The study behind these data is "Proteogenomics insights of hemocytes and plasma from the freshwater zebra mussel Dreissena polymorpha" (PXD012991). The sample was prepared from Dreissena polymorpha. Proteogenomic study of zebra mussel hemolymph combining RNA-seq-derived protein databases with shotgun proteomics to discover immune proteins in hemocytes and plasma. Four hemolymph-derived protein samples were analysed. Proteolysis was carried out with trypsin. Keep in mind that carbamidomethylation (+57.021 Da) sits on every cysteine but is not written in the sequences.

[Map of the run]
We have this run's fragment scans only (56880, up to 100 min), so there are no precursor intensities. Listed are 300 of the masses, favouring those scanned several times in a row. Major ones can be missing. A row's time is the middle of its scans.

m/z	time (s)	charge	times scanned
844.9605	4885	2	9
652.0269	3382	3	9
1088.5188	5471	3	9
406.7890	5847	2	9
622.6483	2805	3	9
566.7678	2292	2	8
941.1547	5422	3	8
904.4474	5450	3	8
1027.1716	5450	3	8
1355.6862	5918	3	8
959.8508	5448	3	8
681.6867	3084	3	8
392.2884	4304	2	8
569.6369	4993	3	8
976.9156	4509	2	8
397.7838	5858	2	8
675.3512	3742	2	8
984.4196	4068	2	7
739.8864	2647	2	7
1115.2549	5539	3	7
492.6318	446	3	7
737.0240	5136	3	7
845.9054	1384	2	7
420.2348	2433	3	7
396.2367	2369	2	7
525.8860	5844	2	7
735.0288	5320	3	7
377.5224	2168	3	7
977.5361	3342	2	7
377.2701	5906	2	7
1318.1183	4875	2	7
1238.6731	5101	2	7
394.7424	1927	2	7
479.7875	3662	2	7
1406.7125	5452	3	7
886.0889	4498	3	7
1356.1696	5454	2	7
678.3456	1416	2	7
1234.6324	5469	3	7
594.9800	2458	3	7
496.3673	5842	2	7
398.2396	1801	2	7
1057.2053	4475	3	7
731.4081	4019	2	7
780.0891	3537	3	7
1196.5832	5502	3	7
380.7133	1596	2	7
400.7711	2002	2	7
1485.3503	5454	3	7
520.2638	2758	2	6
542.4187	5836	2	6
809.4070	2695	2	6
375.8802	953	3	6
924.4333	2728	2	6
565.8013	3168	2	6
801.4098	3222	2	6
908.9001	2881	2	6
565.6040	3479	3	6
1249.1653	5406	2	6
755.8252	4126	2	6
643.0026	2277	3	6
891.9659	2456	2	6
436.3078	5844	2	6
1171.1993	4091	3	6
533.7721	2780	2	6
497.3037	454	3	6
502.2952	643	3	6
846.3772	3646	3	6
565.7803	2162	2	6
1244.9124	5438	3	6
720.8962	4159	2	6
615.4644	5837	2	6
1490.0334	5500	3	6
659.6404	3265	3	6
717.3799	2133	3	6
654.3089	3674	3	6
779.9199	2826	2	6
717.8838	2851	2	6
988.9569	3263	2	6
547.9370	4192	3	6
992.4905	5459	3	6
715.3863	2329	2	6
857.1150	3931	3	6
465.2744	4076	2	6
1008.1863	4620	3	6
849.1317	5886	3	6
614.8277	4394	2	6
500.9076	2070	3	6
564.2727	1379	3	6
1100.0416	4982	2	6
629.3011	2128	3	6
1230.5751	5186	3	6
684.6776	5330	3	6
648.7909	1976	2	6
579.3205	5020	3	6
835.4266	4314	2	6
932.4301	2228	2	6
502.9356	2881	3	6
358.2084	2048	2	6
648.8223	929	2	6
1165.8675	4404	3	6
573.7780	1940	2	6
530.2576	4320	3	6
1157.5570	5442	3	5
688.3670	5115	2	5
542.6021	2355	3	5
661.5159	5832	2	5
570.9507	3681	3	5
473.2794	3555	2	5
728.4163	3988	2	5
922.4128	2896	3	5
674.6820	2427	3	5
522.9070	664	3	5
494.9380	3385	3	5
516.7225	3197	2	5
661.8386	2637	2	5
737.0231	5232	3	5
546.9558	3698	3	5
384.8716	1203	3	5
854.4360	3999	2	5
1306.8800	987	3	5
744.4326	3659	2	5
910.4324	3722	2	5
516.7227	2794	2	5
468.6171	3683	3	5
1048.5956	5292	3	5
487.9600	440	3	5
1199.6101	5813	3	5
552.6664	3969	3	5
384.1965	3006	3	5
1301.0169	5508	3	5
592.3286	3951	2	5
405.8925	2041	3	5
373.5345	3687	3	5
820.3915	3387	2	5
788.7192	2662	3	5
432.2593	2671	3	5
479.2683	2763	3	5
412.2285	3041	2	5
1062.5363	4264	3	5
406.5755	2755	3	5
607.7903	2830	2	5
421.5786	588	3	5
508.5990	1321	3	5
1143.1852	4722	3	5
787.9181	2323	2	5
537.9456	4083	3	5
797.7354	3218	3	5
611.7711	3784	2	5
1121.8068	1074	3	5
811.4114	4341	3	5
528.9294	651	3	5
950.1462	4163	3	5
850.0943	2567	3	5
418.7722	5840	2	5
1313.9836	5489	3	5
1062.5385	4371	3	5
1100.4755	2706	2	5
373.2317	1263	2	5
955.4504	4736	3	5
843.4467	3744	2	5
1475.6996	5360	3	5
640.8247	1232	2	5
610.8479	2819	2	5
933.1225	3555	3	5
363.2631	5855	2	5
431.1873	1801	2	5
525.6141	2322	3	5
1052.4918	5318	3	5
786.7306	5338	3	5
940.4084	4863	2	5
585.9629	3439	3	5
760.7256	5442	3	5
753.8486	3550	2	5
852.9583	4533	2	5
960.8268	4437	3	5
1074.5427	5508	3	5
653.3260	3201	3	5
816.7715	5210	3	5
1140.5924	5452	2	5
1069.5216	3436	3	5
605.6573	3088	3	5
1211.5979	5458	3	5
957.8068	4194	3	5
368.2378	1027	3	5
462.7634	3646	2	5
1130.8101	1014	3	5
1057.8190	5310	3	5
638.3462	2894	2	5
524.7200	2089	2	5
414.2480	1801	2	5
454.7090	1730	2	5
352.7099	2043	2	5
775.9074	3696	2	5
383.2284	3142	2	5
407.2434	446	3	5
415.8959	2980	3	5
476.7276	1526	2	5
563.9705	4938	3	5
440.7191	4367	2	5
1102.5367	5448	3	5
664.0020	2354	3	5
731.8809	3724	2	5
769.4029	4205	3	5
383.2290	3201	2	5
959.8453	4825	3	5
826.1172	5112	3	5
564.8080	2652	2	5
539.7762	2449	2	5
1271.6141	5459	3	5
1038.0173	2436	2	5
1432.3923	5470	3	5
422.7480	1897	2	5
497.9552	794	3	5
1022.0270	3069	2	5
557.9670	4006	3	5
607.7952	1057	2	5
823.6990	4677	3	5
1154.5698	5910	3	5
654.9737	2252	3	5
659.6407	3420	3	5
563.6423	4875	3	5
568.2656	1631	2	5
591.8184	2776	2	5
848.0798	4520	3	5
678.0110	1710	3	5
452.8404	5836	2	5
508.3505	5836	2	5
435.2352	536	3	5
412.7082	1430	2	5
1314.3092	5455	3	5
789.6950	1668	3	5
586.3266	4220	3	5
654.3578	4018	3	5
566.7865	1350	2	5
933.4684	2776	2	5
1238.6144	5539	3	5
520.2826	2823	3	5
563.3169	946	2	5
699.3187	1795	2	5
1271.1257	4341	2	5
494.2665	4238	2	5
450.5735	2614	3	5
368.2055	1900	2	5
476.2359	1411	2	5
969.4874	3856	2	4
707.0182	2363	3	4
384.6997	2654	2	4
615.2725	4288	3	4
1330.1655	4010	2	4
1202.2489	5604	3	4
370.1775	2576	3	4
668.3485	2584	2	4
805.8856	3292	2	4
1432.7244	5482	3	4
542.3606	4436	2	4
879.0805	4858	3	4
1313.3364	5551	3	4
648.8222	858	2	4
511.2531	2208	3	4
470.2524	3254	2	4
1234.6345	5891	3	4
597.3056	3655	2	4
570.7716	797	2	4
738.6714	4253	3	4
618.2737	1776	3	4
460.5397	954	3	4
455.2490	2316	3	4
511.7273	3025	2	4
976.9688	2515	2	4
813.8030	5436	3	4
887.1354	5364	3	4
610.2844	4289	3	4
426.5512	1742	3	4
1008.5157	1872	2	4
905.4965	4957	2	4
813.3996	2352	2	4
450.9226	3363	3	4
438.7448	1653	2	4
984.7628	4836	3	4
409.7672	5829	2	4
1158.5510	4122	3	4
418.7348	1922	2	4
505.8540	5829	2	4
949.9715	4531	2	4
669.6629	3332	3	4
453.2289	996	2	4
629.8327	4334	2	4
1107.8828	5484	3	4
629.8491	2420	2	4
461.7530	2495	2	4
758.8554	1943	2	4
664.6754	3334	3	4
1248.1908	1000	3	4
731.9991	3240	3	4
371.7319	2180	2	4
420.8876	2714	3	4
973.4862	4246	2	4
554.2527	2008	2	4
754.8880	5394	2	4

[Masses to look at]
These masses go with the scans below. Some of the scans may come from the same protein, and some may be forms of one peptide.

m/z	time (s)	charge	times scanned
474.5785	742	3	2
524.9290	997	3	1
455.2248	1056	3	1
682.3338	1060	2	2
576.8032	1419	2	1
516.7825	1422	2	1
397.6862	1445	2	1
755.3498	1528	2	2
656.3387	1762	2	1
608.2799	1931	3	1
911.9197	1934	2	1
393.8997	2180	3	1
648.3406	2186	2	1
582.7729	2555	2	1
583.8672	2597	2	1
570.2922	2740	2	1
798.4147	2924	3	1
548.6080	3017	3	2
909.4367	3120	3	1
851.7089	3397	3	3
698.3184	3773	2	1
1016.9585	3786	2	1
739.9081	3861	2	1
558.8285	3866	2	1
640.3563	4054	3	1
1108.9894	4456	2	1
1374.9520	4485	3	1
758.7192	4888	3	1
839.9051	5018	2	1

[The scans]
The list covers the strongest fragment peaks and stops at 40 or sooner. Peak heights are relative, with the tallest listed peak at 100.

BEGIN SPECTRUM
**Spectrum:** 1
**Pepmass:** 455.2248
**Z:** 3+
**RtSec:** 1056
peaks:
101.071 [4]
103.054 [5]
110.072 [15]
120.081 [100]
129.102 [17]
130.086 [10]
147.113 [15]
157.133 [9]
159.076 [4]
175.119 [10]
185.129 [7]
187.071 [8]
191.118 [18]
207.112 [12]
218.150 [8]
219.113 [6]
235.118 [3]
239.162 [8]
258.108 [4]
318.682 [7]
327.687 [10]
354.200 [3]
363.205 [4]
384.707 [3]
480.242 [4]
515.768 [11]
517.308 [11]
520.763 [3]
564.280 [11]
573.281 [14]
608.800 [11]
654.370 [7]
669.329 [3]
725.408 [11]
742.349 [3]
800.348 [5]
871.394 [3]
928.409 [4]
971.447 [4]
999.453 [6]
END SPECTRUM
Marked peaks:
- 147.113: y1 +K
- 218.150: y2 +A
- 515.768: y9++
- 573.281: y10++ +D
- 608.800: y11++ +A
- 219.113: b2 +FA
- 129.102: y1-H2O
- 130.086: y1-NH3
- 564.280: y10-H2O++
- 191.118: a2
- 159.076: int AD-CO
- 187.071: int AD
- 258.108: int EQ
- 101.071: Imm-Q
- 120.081: Imm-F
Putative peptide: FADAAQREEQAK (prob. 99%)
Protein: Copine-3 (DPMN_171158, A0A9D4E171)

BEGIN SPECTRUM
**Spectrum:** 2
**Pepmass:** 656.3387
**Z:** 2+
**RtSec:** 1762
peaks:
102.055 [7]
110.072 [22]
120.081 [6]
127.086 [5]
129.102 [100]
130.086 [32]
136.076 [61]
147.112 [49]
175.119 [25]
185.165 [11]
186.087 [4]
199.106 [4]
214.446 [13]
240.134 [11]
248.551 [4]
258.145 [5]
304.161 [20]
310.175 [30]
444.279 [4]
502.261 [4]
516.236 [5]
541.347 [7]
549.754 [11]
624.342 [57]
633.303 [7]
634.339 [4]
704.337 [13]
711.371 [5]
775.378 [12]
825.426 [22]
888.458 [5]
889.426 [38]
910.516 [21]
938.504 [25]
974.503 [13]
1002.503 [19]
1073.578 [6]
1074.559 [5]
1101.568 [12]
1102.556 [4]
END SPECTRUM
Marked peaks:
- 147.112: y1 +K
- 310.175: y2 +Y
- 633.303: b5
- 704.337: b6 +A
- 775.378: b7 +A
- 889.426: b8 +N
- 1002.503: b9 +L
- 129.102: y1-H2O
- 130.086: y1-NH3
- 825.426: b8-CH4SO
- 938.504: b9-CH4SO
- 1101.568: b10-CH4SO
- 974.503: a9
- 624.342: prec-CH4SO++
- 102.055: Imm-E
- 136.076: Imm-Y
Putative peptide: RM(+15.99)ETVAANLYK (prob. 99%)
Protein: Uncharacterized protein (DPMN_043276, A0A9D4HXS9)

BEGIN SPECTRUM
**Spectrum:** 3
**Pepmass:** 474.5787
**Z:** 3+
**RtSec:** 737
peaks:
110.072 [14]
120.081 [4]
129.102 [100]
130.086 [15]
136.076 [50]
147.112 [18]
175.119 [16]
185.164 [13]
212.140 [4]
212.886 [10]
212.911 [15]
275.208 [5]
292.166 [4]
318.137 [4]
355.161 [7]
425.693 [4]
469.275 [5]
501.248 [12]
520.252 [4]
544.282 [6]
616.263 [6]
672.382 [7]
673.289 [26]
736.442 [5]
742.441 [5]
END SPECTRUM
Marked peaks: no ion series assigned
Putative peptide: no confident match

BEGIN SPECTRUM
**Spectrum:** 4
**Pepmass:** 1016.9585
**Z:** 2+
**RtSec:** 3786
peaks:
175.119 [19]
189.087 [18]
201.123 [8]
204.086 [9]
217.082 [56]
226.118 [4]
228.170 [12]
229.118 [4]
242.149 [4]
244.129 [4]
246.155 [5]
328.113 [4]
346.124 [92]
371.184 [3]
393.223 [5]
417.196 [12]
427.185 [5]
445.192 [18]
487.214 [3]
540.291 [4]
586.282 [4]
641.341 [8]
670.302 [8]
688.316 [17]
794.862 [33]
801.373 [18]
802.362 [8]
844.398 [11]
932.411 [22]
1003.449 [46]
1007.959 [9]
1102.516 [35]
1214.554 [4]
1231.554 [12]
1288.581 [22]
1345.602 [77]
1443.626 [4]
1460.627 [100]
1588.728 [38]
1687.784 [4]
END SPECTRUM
Marked peaks:
- 175.119: y1 +R
- 246.155: y2 +A
- 393.223: y3 +F
- 540.291: y4 +F
- 641.341: y5 +T
- 801.373: y6 +C
- 932.411: y7 +M
- 1003.449: y8 +A
- 1102.516: y9 +V
- 1231.554: y10 +E
- 1288.581: y11 +G
- 1345.602: y12 +G
- 1460.627: y13 +D
- 1588.728: y14 +K
- 794.862: y14++
- 1687.784: y15 +V
- 844.398: y15++
- 217.082: b2 +SE
- 346.124: b3 +E
- 445.192: b4 +V
- 688.316: b6 +KD
- 802.362: b8 +GG
- 328.113: b3-H2O
- 427.185: b4-H2O
- 670.302: b6-H2O
- 189.087: a2
- 417.196: a4
- 1007.959: prec-H2O++
- 201.123: int EV-CO
- 228.170: int VK
- 229.118: int EV
- 244.129: int KD
Putative peptide: SEEVKDGGEVAMCTFFAR (prob. 99%)
Protein: Copine-3 (DPMN_171158, A0A9D4E171)

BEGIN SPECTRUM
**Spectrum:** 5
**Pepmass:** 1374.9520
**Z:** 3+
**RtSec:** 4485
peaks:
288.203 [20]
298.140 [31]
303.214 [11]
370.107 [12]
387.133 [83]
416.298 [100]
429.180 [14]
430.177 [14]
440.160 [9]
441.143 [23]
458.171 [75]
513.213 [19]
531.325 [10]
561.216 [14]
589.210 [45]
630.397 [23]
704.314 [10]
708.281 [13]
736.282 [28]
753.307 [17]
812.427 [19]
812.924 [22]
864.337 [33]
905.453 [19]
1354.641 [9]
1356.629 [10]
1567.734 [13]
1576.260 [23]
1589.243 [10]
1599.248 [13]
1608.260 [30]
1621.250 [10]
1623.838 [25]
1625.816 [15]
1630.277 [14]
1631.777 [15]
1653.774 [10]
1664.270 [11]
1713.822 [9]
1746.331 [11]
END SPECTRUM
Marked peaks: no ion series assigned
Putative peptide: not identified

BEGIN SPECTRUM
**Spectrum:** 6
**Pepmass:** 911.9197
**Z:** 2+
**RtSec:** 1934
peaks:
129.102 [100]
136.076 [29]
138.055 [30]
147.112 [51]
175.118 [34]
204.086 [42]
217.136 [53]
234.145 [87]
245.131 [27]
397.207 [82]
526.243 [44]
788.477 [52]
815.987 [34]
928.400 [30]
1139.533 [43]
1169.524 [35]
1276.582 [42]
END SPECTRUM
Marked peaks:
- 147.112: y1 +K
- 234.145: y2 +S
- 397.207: y3 +Y
- 526.243: y4 +E
- 1139.533: y9
- 1276.582: y10 +H
- 245.131: b2 +ML
- 1169.524: b10
- 129.102: y1-H2O
- 217.136: a2
- 136.076: Imm-Y
Putative peptide: MLSSQHEDLQQEYSK (prob. 99%)
Protein: Golgi integral membrane protein 4 (DPMN_162102, A0A9D4EPZ3)

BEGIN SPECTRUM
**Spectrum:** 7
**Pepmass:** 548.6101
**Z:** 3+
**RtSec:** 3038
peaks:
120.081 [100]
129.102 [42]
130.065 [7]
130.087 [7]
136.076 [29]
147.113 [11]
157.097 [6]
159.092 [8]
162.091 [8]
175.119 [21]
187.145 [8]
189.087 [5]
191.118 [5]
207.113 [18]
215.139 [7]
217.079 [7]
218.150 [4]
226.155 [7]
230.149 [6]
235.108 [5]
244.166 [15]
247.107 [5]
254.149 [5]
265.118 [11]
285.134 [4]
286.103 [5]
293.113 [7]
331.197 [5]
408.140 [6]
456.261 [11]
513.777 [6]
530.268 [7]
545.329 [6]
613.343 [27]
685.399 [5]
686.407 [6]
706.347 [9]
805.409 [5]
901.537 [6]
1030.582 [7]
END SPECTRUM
Marked peaks:
- 147.113: y1 +K
- 244.166: y2 +P
- 331.197: y3 +S
- 545.329: y5 +TL
- 901.537: y8 +DLK
- 1030.582: y9 +E
- 235.108: b2 +FS
- 129.102: y1-H2O
- 130.087: y1-NH3
- 226.155: y2-H2O
- 157.097: y3-H2O++
- 207.113: a2
- 187.145: int TL-CO
- 215.139: int TL
- 230.149: int KT
- 265.118: int EY-CO
- 293.113: int EY
- 408.140: int YED
- 120.081: Imm-F
- 136.076: Imm-Y
Putative peptide: FSSEYEDLKTLSPK (prob. 99%)
Protein: protein-tyrosine-phosphatase (DPMN_013076, A0A9D4N782)

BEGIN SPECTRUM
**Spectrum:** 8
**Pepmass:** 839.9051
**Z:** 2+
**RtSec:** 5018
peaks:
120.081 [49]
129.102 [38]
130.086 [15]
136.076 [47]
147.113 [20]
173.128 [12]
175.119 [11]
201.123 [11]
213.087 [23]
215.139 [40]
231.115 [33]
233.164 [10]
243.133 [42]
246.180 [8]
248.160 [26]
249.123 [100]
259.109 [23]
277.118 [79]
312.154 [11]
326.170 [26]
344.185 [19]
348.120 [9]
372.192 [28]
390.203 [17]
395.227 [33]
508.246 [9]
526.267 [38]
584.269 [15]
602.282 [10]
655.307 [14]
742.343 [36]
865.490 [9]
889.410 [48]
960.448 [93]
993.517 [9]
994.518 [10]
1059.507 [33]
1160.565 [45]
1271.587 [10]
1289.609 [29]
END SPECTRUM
Marked peaks:
- 147.113: y1 +K
- 248.160: y2 +T
- 395.227: y3 +F
- 526.267: y4 +M
- 655.307: y5 +E
- 742.343: y6 +S
- 889.410: y7 +F
- 960.448: y8 +A
- 1059.507: y9 +V
- 1160.565: y10 +T
- 1289.609: y11 +E
- 277.118: b2 +EF
- 390.203: b3 +L
- 129.102: y1-H2O
- 130.086: y1-NH3
- 1271.587: y11-H2O
- 259.109: b2-H2O
- 372.192: b3-H2O
- 602.282: b5-H2O
- 249.123: a2
- 173.128: int TV-CO
- 201.123: int TV
- 215.139: int LE-CO
- 243.133: int LE
- 348.120: int SEM
- 120.081: Imm-F
Putative peptide: EFLETVAFSEMFTK (prob. 99%)
Protein: EF-hand domain-containing protein (DPMN_061345, A0A9D4HJ55)

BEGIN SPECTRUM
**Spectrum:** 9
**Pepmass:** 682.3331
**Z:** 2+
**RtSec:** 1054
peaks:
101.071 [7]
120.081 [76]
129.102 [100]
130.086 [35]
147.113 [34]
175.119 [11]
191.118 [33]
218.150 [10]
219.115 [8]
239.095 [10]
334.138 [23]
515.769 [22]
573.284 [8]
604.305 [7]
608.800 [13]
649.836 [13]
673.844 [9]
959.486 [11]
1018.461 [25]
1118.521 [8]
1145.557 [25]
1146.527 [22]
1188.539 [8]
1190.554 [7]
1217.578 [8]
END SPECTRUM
The same neutral mass as scan 1, in a different charge state and at about the same time. Recurring here: that scan's b2, y1, y2, y9++, y10++ and y11++.
Marked peaks:
- 147.113: y1 +K
- 218.150: y2 +A
- 604.305: y5 +EEQ
- 959.486: y8 +AQR
- 515.769: y9++ +A
- 1145.557: y10 +D
- 573.284: y10++
- 608.800: y11++ +A
- 219.115: b2 +FA
- 334.138: b3 +D
- 1018.461: b9
- 1146.527: b10 +Q
- 129.102: y1-H2O
- 130.086: y1-NH3
- 191.118: a2
- 1118.521: a10
- 101.071: Imm-Q
- 120.081: Imm-F
Putative peptide: FADAAQREEQAK (prob. 99%)
Protein: Copine-3 (DPMN_171158, A0A9D4E171)

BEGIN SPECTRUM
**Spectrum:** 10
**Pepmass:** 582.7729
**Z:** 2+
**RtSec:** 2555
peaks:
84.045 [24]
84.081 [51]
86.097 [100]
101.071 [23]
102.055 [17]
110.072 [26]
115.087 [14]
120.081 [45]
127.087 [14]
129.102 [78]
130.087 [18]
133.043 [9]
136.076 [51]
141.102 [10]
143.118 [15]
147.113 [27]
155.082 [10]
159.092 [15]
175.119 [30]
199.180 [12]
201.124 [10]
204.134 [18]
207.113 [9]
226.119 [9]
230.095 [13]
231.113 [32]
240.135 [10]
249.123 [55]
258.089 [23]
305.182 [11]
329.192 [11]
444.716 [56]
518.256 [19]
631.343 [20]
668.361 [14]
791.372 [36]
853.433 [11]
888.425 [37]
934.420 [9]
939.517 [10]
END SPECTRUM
Marked peaks:
- 147.113: y1 +K
- 518.256: y4 +NQE
- 631.343: y5 +I
- 791.372: y6 +C
- 888.425: y7 +P
- 444.716: y7++
- 129.102: y1-H2O
- 130.087: y1-NH3
- 102.055: a1
- 249.123: a2
- 230.095: int PC-CO
- 258.089: int PC
- 84.045: Imm-E-H2O
- 84.081: Imm-K-NH3
- 86.097: Imm-L/I
- 101.071: Imm-Q
- 120.081: Imm-F
- 133.043: Imm-C(cam)
Putative peptide: EFPCINQEK (prob. 99%)
Protein: Copine-3 (DPMN_171158, A0A9D4E171)

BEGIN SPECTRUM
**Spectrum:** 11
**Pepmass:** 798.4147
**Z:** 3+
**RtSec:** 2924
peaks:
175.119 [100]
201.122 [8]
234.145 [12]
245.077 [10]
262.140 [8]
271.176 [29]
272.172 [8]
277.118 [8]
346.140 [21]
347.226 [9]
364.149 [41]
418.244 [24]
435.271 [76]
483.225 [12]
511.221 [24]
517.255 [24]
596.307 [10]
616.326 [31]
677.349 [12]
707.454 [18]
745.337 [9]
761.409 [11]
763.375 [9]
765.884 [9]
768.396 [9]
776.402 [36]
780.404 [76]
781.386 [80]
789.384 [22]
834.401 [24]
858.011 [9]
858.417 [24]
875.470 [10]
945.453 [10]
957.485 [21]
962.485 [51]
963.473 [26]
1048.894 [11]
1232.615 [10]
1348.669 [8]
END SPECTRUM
Marked peaks: no ion series assigned
Putative peptide: unknown

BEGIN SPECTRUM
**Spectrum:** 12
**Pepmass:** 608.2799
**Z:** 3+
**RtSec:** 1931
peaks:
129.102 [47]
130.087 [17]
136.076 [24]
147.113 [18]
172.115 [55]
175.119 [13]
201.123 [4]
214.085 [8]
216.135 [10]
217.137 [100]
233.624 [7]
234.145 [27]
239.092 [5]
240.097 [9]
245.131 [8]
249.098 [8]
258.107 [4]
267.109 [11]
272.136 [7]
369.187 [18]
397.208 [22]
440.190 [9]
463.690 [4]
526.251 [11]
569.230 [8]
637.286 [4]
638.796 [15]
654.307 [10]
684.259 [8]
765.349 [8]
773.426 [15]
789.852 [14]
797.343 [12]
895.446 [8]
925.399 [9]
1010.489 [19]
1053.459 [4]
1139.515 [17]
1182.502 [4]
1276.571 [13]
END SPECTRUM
The same neutral mass as scan 6, in a different charge state and at about the same time. The peaks in common include that scan's b2, y1, y2, y3, y4, y9 and y10.
Marked peaks:
- 147.113: y1 +K
- 234.145: y2 +S
- 397.208: y3 +Y
- 526.251: y4 +E
- 654.307: y5 +Q
- 895.446: y7 +LQ
- 1010.489: y8 +D
- 1139.515: y9 +E
- 1276.571: y10 +H
- 638.796: y10++
- 789.852: y13++ +SSQ
- 245.131: b2 +ML
- 129.102: y1-H2O
- 130.087: y1-NH3
- 216.135: y2-H2O
- 637.286: y5-NH3
- 765.349: y6-NH3
- 217.137: a2
- 201.123: int LS
- 240.097: int QE-H2O
- 249.098: int HE-H2O
- 258.107: int QE
- 267.109: int HE
- 440.190: int SSQH
- 136.076: Imm-Y
Putative peptide: MLSSQHEDLQQEYSK (prob. 99%)
Protein: Golgi integral membrane protein 4 (DPMN_162102, A0A9D4EPZ3)

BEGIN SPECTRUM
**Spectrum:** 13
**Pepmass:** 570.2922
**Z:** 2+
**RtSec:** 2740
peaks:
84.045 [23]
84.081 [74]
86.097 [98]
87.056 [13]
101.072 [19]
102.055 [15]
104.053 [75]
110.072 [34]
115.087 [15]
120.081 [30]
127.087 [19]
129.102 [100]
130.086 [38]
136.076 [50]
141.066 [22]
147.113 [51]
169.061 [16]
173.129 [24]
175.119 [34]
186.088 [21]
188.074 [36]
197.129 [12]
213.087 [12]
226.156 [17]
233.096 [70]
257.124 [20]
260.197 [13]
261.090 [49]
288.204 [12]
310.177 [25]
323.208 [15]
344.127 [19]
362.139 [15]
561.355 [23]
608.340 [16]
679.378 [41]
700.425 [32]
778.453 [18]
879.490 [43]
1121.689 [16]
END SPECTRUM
Marked peaks:
- 147.113: y1 +K
- 310.177: y2 +Y
- 608.340: y5 +ANL
- 679.378: y6 +A
- 778.453: y7 +V
- 879.490: y8 +T
- 261.090: b2 +ME
- 362.139: b3 +T
- 129.102: y1-H2O
- 130.086: y1-NH3
- 344.127: b3-H2O
- 233.096: a2
- 186.088: int AN
- 257.124: int AAN
- 84.045: Imm-E-H2O
- 84.081: Imm-K-NH3
- 86.097: Imm-L/I
- 87.056: Imm-N
- 102.055: Imm-E
- 104.053: Imm-M
- 136.076: Imm-Y
Putative peptide: METVAANLYK (prob. 99%)
Protein: Uncharacterized protein (DPMN_043276, A0A9D4HXS9)

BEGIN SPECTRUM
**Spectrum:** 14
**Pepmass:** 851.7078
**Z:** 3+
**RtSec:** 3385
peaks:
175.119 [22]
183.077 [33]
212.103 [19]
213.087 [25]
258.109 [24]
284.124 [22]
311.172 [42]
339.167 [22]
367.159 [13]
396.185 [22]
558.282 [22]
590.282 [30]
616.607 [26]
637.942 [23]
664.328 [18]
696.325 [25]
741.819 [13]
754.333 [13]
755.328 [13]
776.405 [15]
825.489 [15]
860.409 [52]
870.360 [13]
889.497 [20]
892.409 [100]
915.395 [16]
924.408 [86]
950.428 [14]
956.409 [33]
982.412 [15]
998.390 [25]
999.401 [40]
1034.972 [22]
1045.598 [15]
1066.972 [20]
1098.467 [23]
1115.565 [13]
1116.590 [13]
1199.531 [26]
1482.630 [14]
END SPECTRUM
Marked peaks: no ion series assigned
Putative peptide: unidentified

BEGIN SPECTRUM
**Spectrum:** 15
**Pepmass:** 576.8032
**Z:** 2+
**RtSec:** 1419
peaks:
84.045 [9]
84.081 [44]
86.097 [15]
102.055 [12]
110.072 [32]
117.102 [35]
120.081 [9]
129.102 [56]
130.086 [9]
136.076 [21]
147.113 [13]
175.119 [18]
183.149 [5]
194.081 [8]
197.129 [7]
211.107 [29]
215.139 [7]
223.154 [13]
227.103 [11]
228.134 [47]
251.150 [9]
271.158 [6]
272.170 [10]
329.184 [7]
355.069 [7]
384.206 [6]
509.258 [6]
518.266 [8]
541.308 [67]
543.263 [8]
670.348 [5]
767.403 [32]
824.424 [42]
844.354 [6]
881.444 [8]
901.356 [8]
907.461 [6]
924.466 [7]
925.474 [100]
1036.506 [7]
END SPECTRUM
Marked peaks:
- 175.119: y1 +R
- 272.170: y2 +P
- 541.308: y5 +PAT
- 271.158: y5++
- 670.348: y6 +E
- 767.403: y7 +P
- 384.206: y7++
- 824.424: y8 +G
- 925.474: y9 +T
- 228.134: b2 +VQ
- 329.184: b3 +T
- 881.444: b9
- 907.461: y9-H2O
- 1036.506: y10-NH3
- 518.266: y10-H2O++
- 211.107: b2-NH3
- 227.103: int PE
- 84.045: Imm-E-H2O
- 102.055: Imm-E
Putative peptide: VQTGPEPATPR (prob. 99%)
Protein: (S)-3-amino-2-methylpropionate transaminase (DPMN_032975, A0A9D4RIS5)

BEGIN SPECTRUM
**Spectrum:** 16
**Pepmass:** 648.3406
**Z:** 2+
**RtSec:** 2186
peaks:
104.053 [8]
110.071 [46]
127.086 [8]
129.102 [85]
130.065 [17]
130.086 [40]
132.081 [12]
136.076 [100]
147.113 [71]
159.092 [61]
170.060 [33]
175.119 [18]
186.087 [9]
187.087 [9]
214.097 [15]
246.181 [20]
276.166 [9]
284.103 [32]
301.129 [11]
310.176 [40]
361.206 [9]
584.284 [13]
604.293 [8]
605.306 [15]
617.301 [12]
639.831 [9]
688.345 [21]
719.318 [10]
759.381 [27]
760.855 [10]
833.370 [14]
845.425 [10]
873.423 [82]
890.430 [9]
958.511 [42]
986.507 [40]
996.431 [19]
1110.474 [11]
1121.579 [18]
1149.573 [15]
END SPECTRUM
Relative to scan 2, this peptide measures about 16.00 Da lighter. The peaks in common include that scan's y1 and y2. Moved by the same mass: scan 2's b5 to 617.301, b6 to 688.345, b7 to 759.381, b8 to 873.423, b9 to 986.507.
Marked peaks:
- 147.113: y1 +K
- 310.176: y2 +Y
- 617.301: b5
- 688.345: b6 +A
- 759.381: b7 +A
- 873.423: b8 +N
- 986.507: b9 +L
- 1149.573: b10 +Y
- 129.102: y1-H2O
- 130.086: y1-NH3
- 845.425: a8
- 958.511: a9
- 1121.579: a10
- 639.831: prec-NH3++
- 186.087: int AN
- 104.053: Imm-M
- 136.076: Imm-Y
Putative peptide: RMETVAANLYK (prob. 99%)
Protein: Uncharacterized protein (DPMN_043276, A0A9D4HXS9)

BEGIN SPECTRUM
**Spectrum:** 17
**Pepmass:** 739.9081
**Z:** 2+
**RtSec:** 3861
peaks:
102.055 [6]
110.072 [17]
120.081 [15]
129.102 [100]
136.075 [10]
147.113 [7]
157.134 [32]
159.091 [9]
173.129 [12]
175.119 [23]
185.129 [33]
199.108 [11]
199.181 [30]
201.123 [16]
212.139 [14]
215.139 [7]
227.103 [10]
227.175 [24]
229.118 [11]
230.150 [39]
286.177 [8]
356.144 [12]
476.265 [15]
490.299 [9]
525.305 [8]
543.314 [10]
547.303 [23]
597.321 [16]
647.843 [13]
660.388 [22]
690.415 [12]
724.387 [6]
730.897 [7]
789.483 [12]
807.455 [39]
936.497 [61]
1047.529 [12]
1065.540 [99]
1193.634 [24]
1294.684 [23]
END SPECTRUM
Marked peaks:
- 175.119: y1 +R
- 476.265: y4 +GML
- 547.303: y5 +A
- 660.388: y6 +L
- 807.455: y7 +F
- 936.497: y8 +E
- 1065.540: y9 +E
- 1193.634: y10 +K
- 597.321: y10++
- 1294.684: y11 +T
- 647.843: y11++
- 185.129: b2 +AL
- 286.177: b3 +T
- 543.314: b5 +KE
- 1047.529: y9-H2O
- 525.305: b5-H2O
- 157.134: a2
- 730.897: prec-H2O++
- 212.139: int TK-H2O
- 215.139: int LT
- 230.150: int TK
- 102.055: Imm-E
- 120.081: Imm-F
Putative peptide: ALTKEEFLAGMLR (prob. 99%)
Protein: EF-hand domain-containing protein (DPMN_061345, A0A9D4HJ55)

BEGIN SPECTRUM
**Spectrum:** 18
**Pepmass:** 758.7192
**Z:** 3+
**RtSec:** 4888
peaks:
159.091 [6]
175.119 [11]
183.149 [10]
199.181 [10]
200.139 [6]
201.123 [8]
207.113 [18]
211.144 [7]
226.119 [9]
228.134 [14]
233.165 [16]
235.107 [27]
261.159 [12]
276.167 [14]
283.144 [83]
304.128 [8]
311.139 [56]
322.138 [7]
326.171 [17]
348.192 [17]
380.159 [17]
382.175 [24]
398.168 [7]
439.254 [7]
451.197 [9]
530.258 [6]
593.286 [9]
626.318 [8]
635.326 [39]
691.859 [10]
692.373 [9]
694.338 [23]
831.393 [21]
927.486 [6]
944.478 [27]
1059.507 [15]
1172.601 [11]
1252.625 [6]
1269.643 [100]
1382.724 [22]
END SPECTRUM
Marked peaks:
- 175.119: y1 +R
- 276.167: y2 +T
- 593.286: y5 +STE
- 694.338: y6 +T
- 831.393: y7 +H
- 944.478: y8 +L
- 1059.507: y9 +D
- 530.258: y9++
- 1172.601: y10 +L
- 1269.643: y11 +P
- 635.326: y11++
- 1382.724: y12 +L
- 691.859: y12++
- 311.139: b2 +YF
- 382.175: b3 +A
- 1252.625: y11-NH3
- 626.318: y11-H2O++
- 283.144: a2
- 183.149: int LP-CO
- 207.113: int AY-CO
- 211.144: int LP
- 233.165: int FI-CO
- 235.107: int AY
- 261.159: int FI
- 304.128: int AYS-H2O
- 322.138: int AYS
- 326.171: int PLD
- 348.192: int SFI
- 380.159: int YSF-H2O
- 398.168: int YSF
- 439.254: int LPLD
Putative peptide: YFAYSFILPLDLHTSTETR (prob. 99%)
Protein: Glycerophosphocholine phosphodiesterase GPCPD1 (DPMN_111491, A0A9D4KDZ0)

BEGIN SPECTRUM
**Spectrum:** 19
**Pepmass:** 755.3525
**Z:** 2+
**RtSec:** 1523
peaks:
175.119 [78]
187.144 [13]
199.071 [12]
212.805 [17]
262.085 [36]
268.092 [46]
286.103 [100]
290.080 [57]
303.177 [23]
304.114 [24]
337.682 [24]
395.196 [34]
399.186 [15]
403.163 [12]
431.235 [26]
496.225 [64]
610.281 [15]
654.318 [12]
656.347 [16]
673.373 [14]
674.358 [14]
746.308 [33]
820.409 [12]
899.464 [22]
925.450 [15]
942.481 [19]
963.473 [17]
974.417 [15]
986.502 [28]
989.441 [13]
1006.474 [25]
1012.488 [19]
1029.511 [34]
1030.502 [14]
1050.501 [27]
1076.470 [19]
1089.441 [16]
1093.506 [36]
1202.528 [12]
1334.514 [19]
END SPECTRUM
Marked peaks: no ion series assigned
Putative peptide: not identified

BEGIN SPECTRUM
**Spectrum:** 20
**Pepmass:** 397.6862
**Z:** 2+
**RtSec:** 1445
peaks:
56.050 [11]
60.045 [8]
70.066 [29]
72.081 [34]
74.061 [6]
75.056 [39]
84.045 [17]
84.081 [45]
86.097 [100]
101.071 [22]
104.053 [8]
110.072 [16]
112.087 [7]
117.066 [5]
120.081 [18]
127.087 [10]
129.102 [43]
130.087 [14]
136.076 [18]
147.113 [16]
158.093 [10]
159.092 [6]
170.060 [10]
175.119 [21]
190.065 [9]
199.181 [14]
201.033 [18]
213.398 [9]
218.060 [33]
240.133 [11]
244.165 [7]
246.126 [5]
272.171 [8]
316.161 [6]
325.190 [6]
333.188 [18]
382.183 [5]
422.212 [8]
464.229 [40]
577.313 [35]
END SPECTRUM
Marked peaks:
- 175.119: y1 +R
- 333.188: y3 +TG
- 464.229: y4 +M
- 577.313: y5 +L
- 218.060: b2 +GC
- 158.093: y1-NH3
- 316.161: y3-NH3
- 190.065: a2
- 74.061: Imm-T
- 86.097: Imm-L/I
- 104.053: Imm-M
- 112.087: Imm-R-NH3
Putative peptide: GCLMTGR (prob. 98%)
Protein: Sulfatase N-terminal domain-containing protein (DPMN_031888, A0A9D4M5H1)

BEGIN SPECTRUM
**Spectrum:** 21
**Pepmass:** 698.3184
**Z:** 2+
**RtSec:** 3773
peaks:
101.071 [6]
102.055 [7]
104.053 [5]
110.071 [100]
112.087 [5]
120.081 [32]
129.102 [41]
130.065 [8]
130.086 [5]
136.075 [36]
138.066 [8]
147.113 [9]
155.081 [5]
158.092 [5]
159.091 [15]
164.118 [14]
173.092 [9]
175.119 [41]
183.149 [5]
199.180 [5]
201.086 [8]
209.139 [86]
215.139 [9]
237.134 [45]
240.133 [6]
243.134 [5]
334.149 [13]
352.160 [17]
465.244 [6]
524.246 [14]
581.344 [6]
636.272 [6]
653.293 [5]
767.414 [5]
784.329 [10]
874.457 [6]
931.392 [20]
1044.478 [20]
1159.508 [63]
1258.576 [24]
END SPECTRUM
Marked peaks:
- 175.119: y1 +R
- 524.246: y4 +SFD
- 653.293: y5 +E
- 784.329: y6 +M
- 931.392: y7 +F
- 1044.478: y8 +I
- 1159.508: y9 +D
- 1258.576: y10 +V
- 237.134: b2 +HV
- 352.160: b3 +D
- 465.244: b4 +I
- 158.092: y1-NH3
- 334.149: b3-H2O
- 209.139: a2
- 102.055: Imm-E
- 104.053: Imm-M
- 110.071: Imm-H
- 112.087: Imm-R-NH3
- 120.081: Imm-F
Putative peptide: HVDIFMESFDR (prob. 90%)
Protein: (S)-3-amino-2-methylpropionate transaminase (DPMN_032975, A0A9D4RIS5)

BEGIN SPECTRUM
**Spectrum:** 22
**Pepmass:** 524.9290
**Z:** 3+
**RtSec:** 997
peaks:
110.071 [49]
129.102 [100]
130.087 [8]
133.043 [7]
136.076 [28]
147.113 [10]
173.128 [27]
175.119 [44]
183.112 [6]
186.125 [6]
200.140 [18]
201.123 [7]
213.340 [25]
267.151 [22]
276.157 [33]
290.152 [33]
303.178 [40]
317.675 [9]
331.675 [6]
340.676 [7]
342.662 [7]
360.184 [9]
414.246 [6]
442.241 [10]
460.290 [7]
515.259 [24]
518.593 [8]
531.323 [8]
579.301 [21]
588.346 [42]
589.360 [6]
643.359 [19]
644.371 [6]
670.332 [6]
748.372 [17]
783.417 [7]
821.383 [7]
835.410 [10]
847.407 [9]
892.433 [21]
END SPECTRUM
Marked peaks:
- 175.119: y1 +R
- 460.290: y4 +ATL
- 531.323: y5 +A
- 588.346: y6 +G
- 748.372: y7 +C
- 835.410: y8 +S
- 892.433: y9 +G
- 442.241: b4
- 579.301: b5 +H
- 290.152: b5++
- 340.676: b6++ +T
- 186.125: y3-H2O++
- 331.675: b6-H2O++
- 360.184: b7-H2O++
- 414.246: a4
- 518.593: prec-H2O+++
- 110.071: Imm-H
- 133.043: Imm-C(cam)
Putative peptide: ERGVHTGSCGAATLR with an M+1 precursor (prob. 99%)
Protein: (S)-3-amino-2-methylpropionate transaminase (DPMN_032975, A0A9D4RIS5)

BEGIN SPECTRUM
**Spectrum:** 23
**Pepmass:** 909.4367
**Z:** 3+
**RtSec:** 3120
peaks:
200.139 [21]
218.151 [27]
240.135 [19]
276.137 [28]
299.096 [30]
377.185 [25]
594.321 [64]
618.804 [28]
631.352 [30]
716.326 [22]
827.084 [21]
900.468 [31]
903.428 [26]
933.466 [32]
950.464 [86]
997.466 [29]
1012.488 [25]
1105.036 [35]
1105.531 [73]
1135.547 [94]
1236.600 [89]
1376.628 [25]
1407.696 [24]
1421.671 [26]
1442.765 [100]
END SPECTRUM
Marked peaks:
- 218.151: y2 +AK
- 631.352: y5 +REQ
- 950.464: y8 +GFD
- 1135.547: y10 +GQ
- 1236.600: y11 +T
- 618.804: y11++
- 997.466: y18++
- 1105.036: y20++ +SK
- 1376.628: b14
- 200.139: y2-H2O
- 299.096: b4-H2O
- 903.428: prec-NH3+++
- 1105.531: y20++ 13C
Putative peptide: DGSGSLSKEELESGLTGQGFDREQAK with an M+1 precursor (prob. 90%)
Protein: EF-hand domain-containing protein (DPMN_061345, A0A9D4HJ55)

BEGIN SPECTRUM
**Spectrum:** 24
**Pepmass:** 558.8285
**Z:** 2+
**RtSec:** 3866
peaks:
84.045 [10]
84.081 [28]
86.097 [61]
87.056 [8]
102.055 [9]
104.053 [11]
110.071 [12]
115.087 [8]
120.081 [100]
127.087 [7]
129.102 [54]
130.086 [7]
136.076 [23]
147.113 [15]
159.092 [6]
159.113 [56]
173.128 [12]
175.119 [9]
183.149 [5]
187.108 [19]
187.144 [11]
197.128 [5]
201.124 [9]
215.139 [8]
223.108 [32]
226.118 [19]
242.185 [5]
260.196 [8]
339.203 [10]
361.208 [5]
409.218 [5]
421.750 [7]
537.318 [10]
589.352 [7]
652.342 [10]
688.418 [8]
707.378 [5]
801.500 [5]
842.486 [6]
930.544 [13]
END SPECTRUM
Marked peaks:
- 147.113: y1 +K
- 260.196: y2 +L
- 589.352: y5 +ETV
- 688.418: y6 +V
- 801.500: y7 +L
- 930.544: y8 +E
- 187.108: b2 +SV
- 129.102: y1-H2O
- 130.086: y1-NH3
- 242.185: y2-H2O
- 159.113: a2
- 84.045: Imm-E-H2O
- 84.081: Imm-K-NH3
- 86.097: Imm-L/I
- 102.055: Imm-E
Putative peptide: SVELVETVLK (prob. 99%)
Protein: Uncharacterized protein (DPMN_074272, A0A9D4BLI0)

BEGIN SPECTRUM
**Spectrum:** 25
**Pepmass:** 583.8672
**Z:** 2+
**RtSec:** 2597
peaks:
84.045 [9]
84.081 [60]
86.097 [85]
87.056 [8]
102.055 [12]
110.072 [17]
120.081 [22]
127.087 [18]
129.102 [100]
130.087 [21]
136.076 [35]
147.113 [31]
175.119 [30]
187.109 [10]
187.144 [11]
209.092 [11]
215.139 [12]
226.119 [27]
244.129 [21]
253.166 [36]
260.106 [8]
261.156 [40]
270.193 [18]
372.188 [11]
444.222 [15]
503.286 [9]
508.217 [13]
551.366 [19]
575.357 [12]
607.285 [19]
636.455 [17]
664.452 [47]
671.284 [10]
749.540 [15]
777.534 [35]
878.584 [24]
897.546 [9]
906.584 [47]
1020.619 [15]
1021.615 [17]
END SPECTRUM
Marked peaks:
- 147.113: y1 +K
- 261.156: y2 +N
- 503.286: y4 +LE
- 897.546: y8
- 270.193: b2 +LR
- 551.366: b5 +PAL
- 664.452: b6 +I
- 777.534: b7 +L
- 906.584: b8 +E
- 1020.619: b9 +N
- 129.102: y1-H2O
- 130.087: y1-NH3
- 244.129: y2-NH3
- 372.188: y3-H2O
- 253.166: b2-NH3
- 636.455: a6
- 749.540: a7
- 878.584: a8
- 575.357: prec-NH3++
- 84.045: Imm-E-H2O
- 84.081: Imm-K-NH3
- 86.097: Imm-L/I
- 87.056: Imm-N
- 102.055: Imm-E
- 1021.615: b9 13C
Putative peptide: LRPALILENK (prob. 99%)
Protein: (S)-3-amino-2-methylpropionate transaminase (DPMN_032975, A0A9D4RIS5)

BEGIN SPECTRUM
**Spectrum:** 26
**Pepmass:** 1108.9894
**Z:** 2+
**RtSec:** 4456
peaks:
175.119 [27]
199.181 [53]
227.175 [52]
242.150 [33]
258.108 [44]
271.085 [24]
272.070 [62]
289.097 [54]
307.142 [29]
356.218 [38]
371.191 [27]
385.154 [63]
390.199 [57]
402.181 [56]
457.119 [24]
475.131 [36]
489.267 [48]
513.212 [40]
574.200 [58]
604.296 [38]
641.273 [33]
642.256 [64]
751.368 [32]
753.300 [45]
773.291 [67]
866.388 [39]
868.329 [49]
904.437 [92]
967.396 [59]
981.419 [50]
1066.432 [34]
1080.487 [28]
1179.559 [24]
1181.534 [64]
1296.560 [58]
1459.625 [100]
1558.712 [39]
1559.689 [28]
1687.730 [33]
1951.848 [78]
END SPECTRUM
Marked peaks:
- 390.199: y3 +NEK
- 489.267: y4 +V
- 604.296: y5 +D
- 751.368: y6 +F
- 866.388: y7 +D
- 981.419: y8 +D
- 1080.487: y9 +V
- 1181.534: y10 +T
- 1296.560: y11 +D
- 1459.625: y12 +Y
- 1687.730: y14 +EV
- 289.097: b2 +QC
- 402.181: b3 +L
- 271.085: b2-H2O
- 272.070: b2-NH3
- 385.154: b3-NH3
- 513.212: b4-NH3
- 641.273: b5-H2O
- 642.256: b5-NH3
- 242.150: int LQ
- 258.108: int QE
- 371.191: int LQE
Putative peptide: QCLQEVYDTVDDFDVNEK (prob. 99%)
Protein: EF-hand domain-containing protein (DPMN_061345, A0A9D4HJ55)

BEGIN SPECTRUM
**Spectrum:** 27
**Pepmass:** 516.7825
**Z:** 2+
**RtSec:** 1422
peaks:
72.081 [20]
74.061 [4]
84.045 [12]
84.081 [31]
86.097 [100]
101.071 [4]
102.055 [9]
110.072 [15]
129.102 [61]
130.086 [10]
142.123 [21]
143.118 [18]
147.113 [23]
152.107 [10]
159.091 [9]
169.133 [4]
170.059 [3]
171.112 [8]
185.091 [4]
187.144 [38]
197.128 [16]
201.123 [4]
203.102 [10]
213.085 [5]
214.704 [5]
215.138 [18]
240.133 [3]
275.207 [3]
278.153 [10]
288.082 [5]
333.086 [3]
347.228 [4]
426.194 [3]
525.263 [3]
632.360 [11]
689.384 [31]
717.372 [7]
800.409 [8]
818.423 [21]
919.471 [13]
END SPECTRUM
Marked peaks:
- 147.113: y1 +K
- 347.228: y3 +TV
- 632.360: y6 +PST
- 689.384: y7 +G
- 818.423: y8 +E
- 919.471: y9 +T
- 215.138: b2 +LT
- 129.102: y1-H2O
- 130.086: y1-NH3
- 800.409: y8-H2O
- 197.128: b2-H2O
- 187.144: a2
- 185.091: int PS
- 201.123: int TV
- 203.102: int TT
- 72.081: Imm-V
- 74.061: Imm-T
- 84.045: Imm-E-H2O
- 84.081: Imm-K-NH3
- 86.097: Imm-L/I
- 102.055: Imm-E
Putative peptide: LTEGPSTTVK (prob. 99%)
Protein: Uncharacterized protein (DPMN_043276, A0A9D4HXS9)

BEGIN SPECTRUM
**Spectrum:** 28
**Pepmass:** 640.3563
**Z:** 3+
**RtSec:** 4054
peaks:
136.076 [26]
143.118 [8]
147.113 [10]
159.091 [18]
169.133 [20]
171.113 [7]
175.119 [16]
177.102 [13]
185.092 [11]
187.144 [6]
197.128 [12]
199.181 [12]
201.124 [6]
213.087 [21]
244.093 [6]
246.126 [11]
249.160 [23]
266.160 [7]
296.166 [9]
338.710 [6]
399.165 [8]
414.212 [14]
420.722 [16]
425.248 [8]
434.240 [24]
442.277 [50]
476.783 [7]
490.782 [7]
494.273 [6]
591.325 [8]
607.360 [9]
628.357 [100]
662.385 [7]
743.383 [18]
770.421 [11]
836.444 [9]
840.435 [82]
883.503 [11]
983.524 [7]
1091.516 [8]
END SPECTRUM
Marked peaks:
- 175.119: y1 +R
- 442.277: y4 +PVA
- 628.357: y5 +W
- 743.383: y6 +D
- 840.435: y7 +P
- 420.722: y7++
- 414.212: b3 +YIH
- 770.421: b6 +KLD
- 883.503: b7 +L
- 490.782: b8++ +P
- 425.248: y4-NH3
- 249.160: a2
- 143.118: int VA-CO
- 169.133: int PV-CO
- 171.113: int VA
- 185.092: int PD-CO
- 197.128: int PV
- 213.087: int PD
- 266.160: int HK
- 399.165: int PDW
- 494.273: int HKLD
- 136.076: Imm-Y
- 159.091: Imm-W
Putative peptide: YIHKLDLPVPDWPVAR (prob. 99%)
Protein: (S)-3-amino-2-methylpropionate transaminase (DPMN_032975, A0A9D4RIS5)

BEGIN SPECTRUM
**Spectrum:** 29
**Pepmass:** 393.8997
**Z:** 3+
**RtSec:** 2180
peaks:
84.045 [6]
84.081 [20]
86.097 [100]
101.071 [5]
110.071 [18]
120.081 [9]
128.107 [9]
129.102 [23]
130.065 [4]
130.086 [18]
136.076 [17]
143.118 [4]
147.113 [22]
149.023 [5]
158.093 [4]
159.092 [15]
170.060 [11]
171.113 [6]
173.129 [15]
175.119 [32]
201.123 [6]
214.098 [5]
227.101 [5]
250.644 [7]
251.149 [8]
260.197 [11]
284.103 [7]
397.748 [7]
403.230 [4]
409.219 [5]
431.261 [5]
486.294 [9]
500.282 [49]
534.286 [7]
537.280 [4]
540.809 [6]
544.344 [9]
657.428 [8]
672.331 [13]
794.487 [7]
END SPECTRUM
Marked peaks:
- 147.113: y1 +K
- 260.197: y2 +L
- 431.261: y4 +NG
- 544.344: y5 +L
- 657.428: y6 +L
- 794.487: y7 +H
- 397.748: y7++
- 540.809: y10++ +TGQ
- 201.123: b2 +VT
- 129.102: y1-H2O
- 130.086: y1-NH3
- 173.129: a2
- 143.118: int GL-CO
- 171.113: int GL
- 251.149: int HL
- 84.045: Imm-Q-NH3
- 84.081: Imm-K-NH3
- 86.097: Imm-L/I
- 101.071: Imm-Q
- 110.071: Imm-H
Putative peptide: VTGQHLLNGLK (prob. 99%)
Protein: (S)-3-amino-2-methylpropionate transaminase (DPMN_032975, A0A9D4RIS5)

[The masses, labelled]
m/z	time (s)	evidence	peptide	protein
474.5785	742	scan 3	not assigned	-
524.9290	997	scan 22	ERGVHTGSCGAATLR with an M+1 precursor	(S)-3-amino-2-methylpropionate transaminase (A0A9D4RIS5)
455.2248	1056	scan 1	FADAAQREEQAK	Copine-3 (A0A9D4E171)
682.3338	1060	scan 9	FADAAQREEQAK	Copine-3 (A0A9D4E171)
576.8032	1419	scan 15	VQTGPEPATPR	(S)-3-amino-2-methylpropionate transaminase (A0A9D4RIS5)
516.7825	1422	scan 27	LTEGPSTTVK	Uncharacterized protein (A0A9D4HXS9)
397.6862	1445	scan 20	GCLMTGR	Sulfatase N-terminal domain-containing protein (A0A9D4M5H1)
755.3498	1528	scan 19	not assigned	-
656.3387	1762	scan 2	RM(+15.99)ETVAANLYK	Uncharacterized protein (A0A9D4HXS9)
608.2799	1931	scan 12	MLSSQHEDLQQEYSK	Golgi integral membrane protein 4 (A0A9D4EPZ3)
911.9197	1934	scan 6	MLSSQHEDLQQEYSK	Golgi integral membrane protein 4 (A0A9D4EPZ3)
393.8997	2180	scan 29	VTGQHLLNGLK	(S)-3-amino-2-methylpropionate transaminase (A0A9D4RIS5)
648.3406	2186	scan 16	RMETVAANLYK	Uncharacterized protein (A0A9D4HXS9)
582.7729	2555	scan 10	EFPCINQEK	Copine-3 (A0A9D4E171)
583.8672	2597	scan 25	LRPALILENK	(S)-3-amino-2-methylpropionate transaminase (A0A9D4RIS5)
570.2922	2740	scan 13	METVAANLYK	Uncharacterized protein (A0A9D4HXS9)
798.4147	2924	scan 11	not assigned	-
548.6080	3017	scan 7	FSSEYEDLKTLSPK	protein-tyrosine-phosphatase (A0A9D4N782)
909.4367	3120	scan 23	DGSGSLSKEELESGLTGQGFDREQAK with an M+1 precursor	EF-hand domain-containing protein (A0A9D4HJ55)
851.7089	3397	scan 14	not assigned	-
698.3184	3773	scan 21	HVDIFMESFDR	(S)-3-amino-2-methylpropionate transaminase (A0A9D4RIS5)
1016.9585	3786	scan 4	SEEVKDGGEVAMCTFFAR	Copine-3 (A0A9D4E171)
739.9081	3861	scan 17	ALTKEEFLAGMLR	EF-hand domain-containing protein (A0A9D4HJ55)
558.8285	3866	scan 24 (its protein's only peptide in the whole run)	SVELVETVLK	Uncharacterized protein (A0A9D4BLI0) (rests on one peptide)
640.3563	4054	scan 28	YIHKLDLPVPDWPVAR	(S)-3-amino-2-methylpropionate transaminase (A0A9D4RIS5)
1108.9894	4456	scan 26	QCLQEVYDTVDDFDVNEK	EF-hand domain-containing protein (A0A9D4HJ55)
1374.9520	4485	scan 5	not assigned	-
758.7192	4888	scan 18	YFAYSFILPLDLHTSTETR	Glycerophosphocholine phosphodiesterase GPCPD1 (A0A9D4KDZ0)
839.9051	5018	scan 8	EFLETVAFSEMFTK	EF-hand domain-containing protein (A0A9D4HJ55)

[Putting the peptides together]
- Scans 1, 4, 9 and 10: 3 peptides of Copine-3 (DPMN_171158, A0A9D4E171). These scans cover residues 132-149, 245-253 and 405-416 of its 419 residues.
- Scans 2, 13, 16 and 27: 3 peptides of Uncharacterized protein (DPMN_043276, A0A9D4HXS9). These scans cover residues 43-52 and 70-80 of its 102 residues.
- Scans 8, 17, 23 and 26: 4 peptides of EF-hand domain-containing protein (DPMN_061345, A0A9D4HJ55). These scans cover residues 32-49, 60-72, 89-114 and 132-145 of its 149 residues.
- Scans 15, 21, 22, 25, 28 and 29: 6 peptides of (S)-3-amino-2-methylpropionate transaminase (DPMN_032975, A0A9D4RIS5). These scans cover residues 33-43, 230-245, 408-418 and 457-492 of its 499 residues.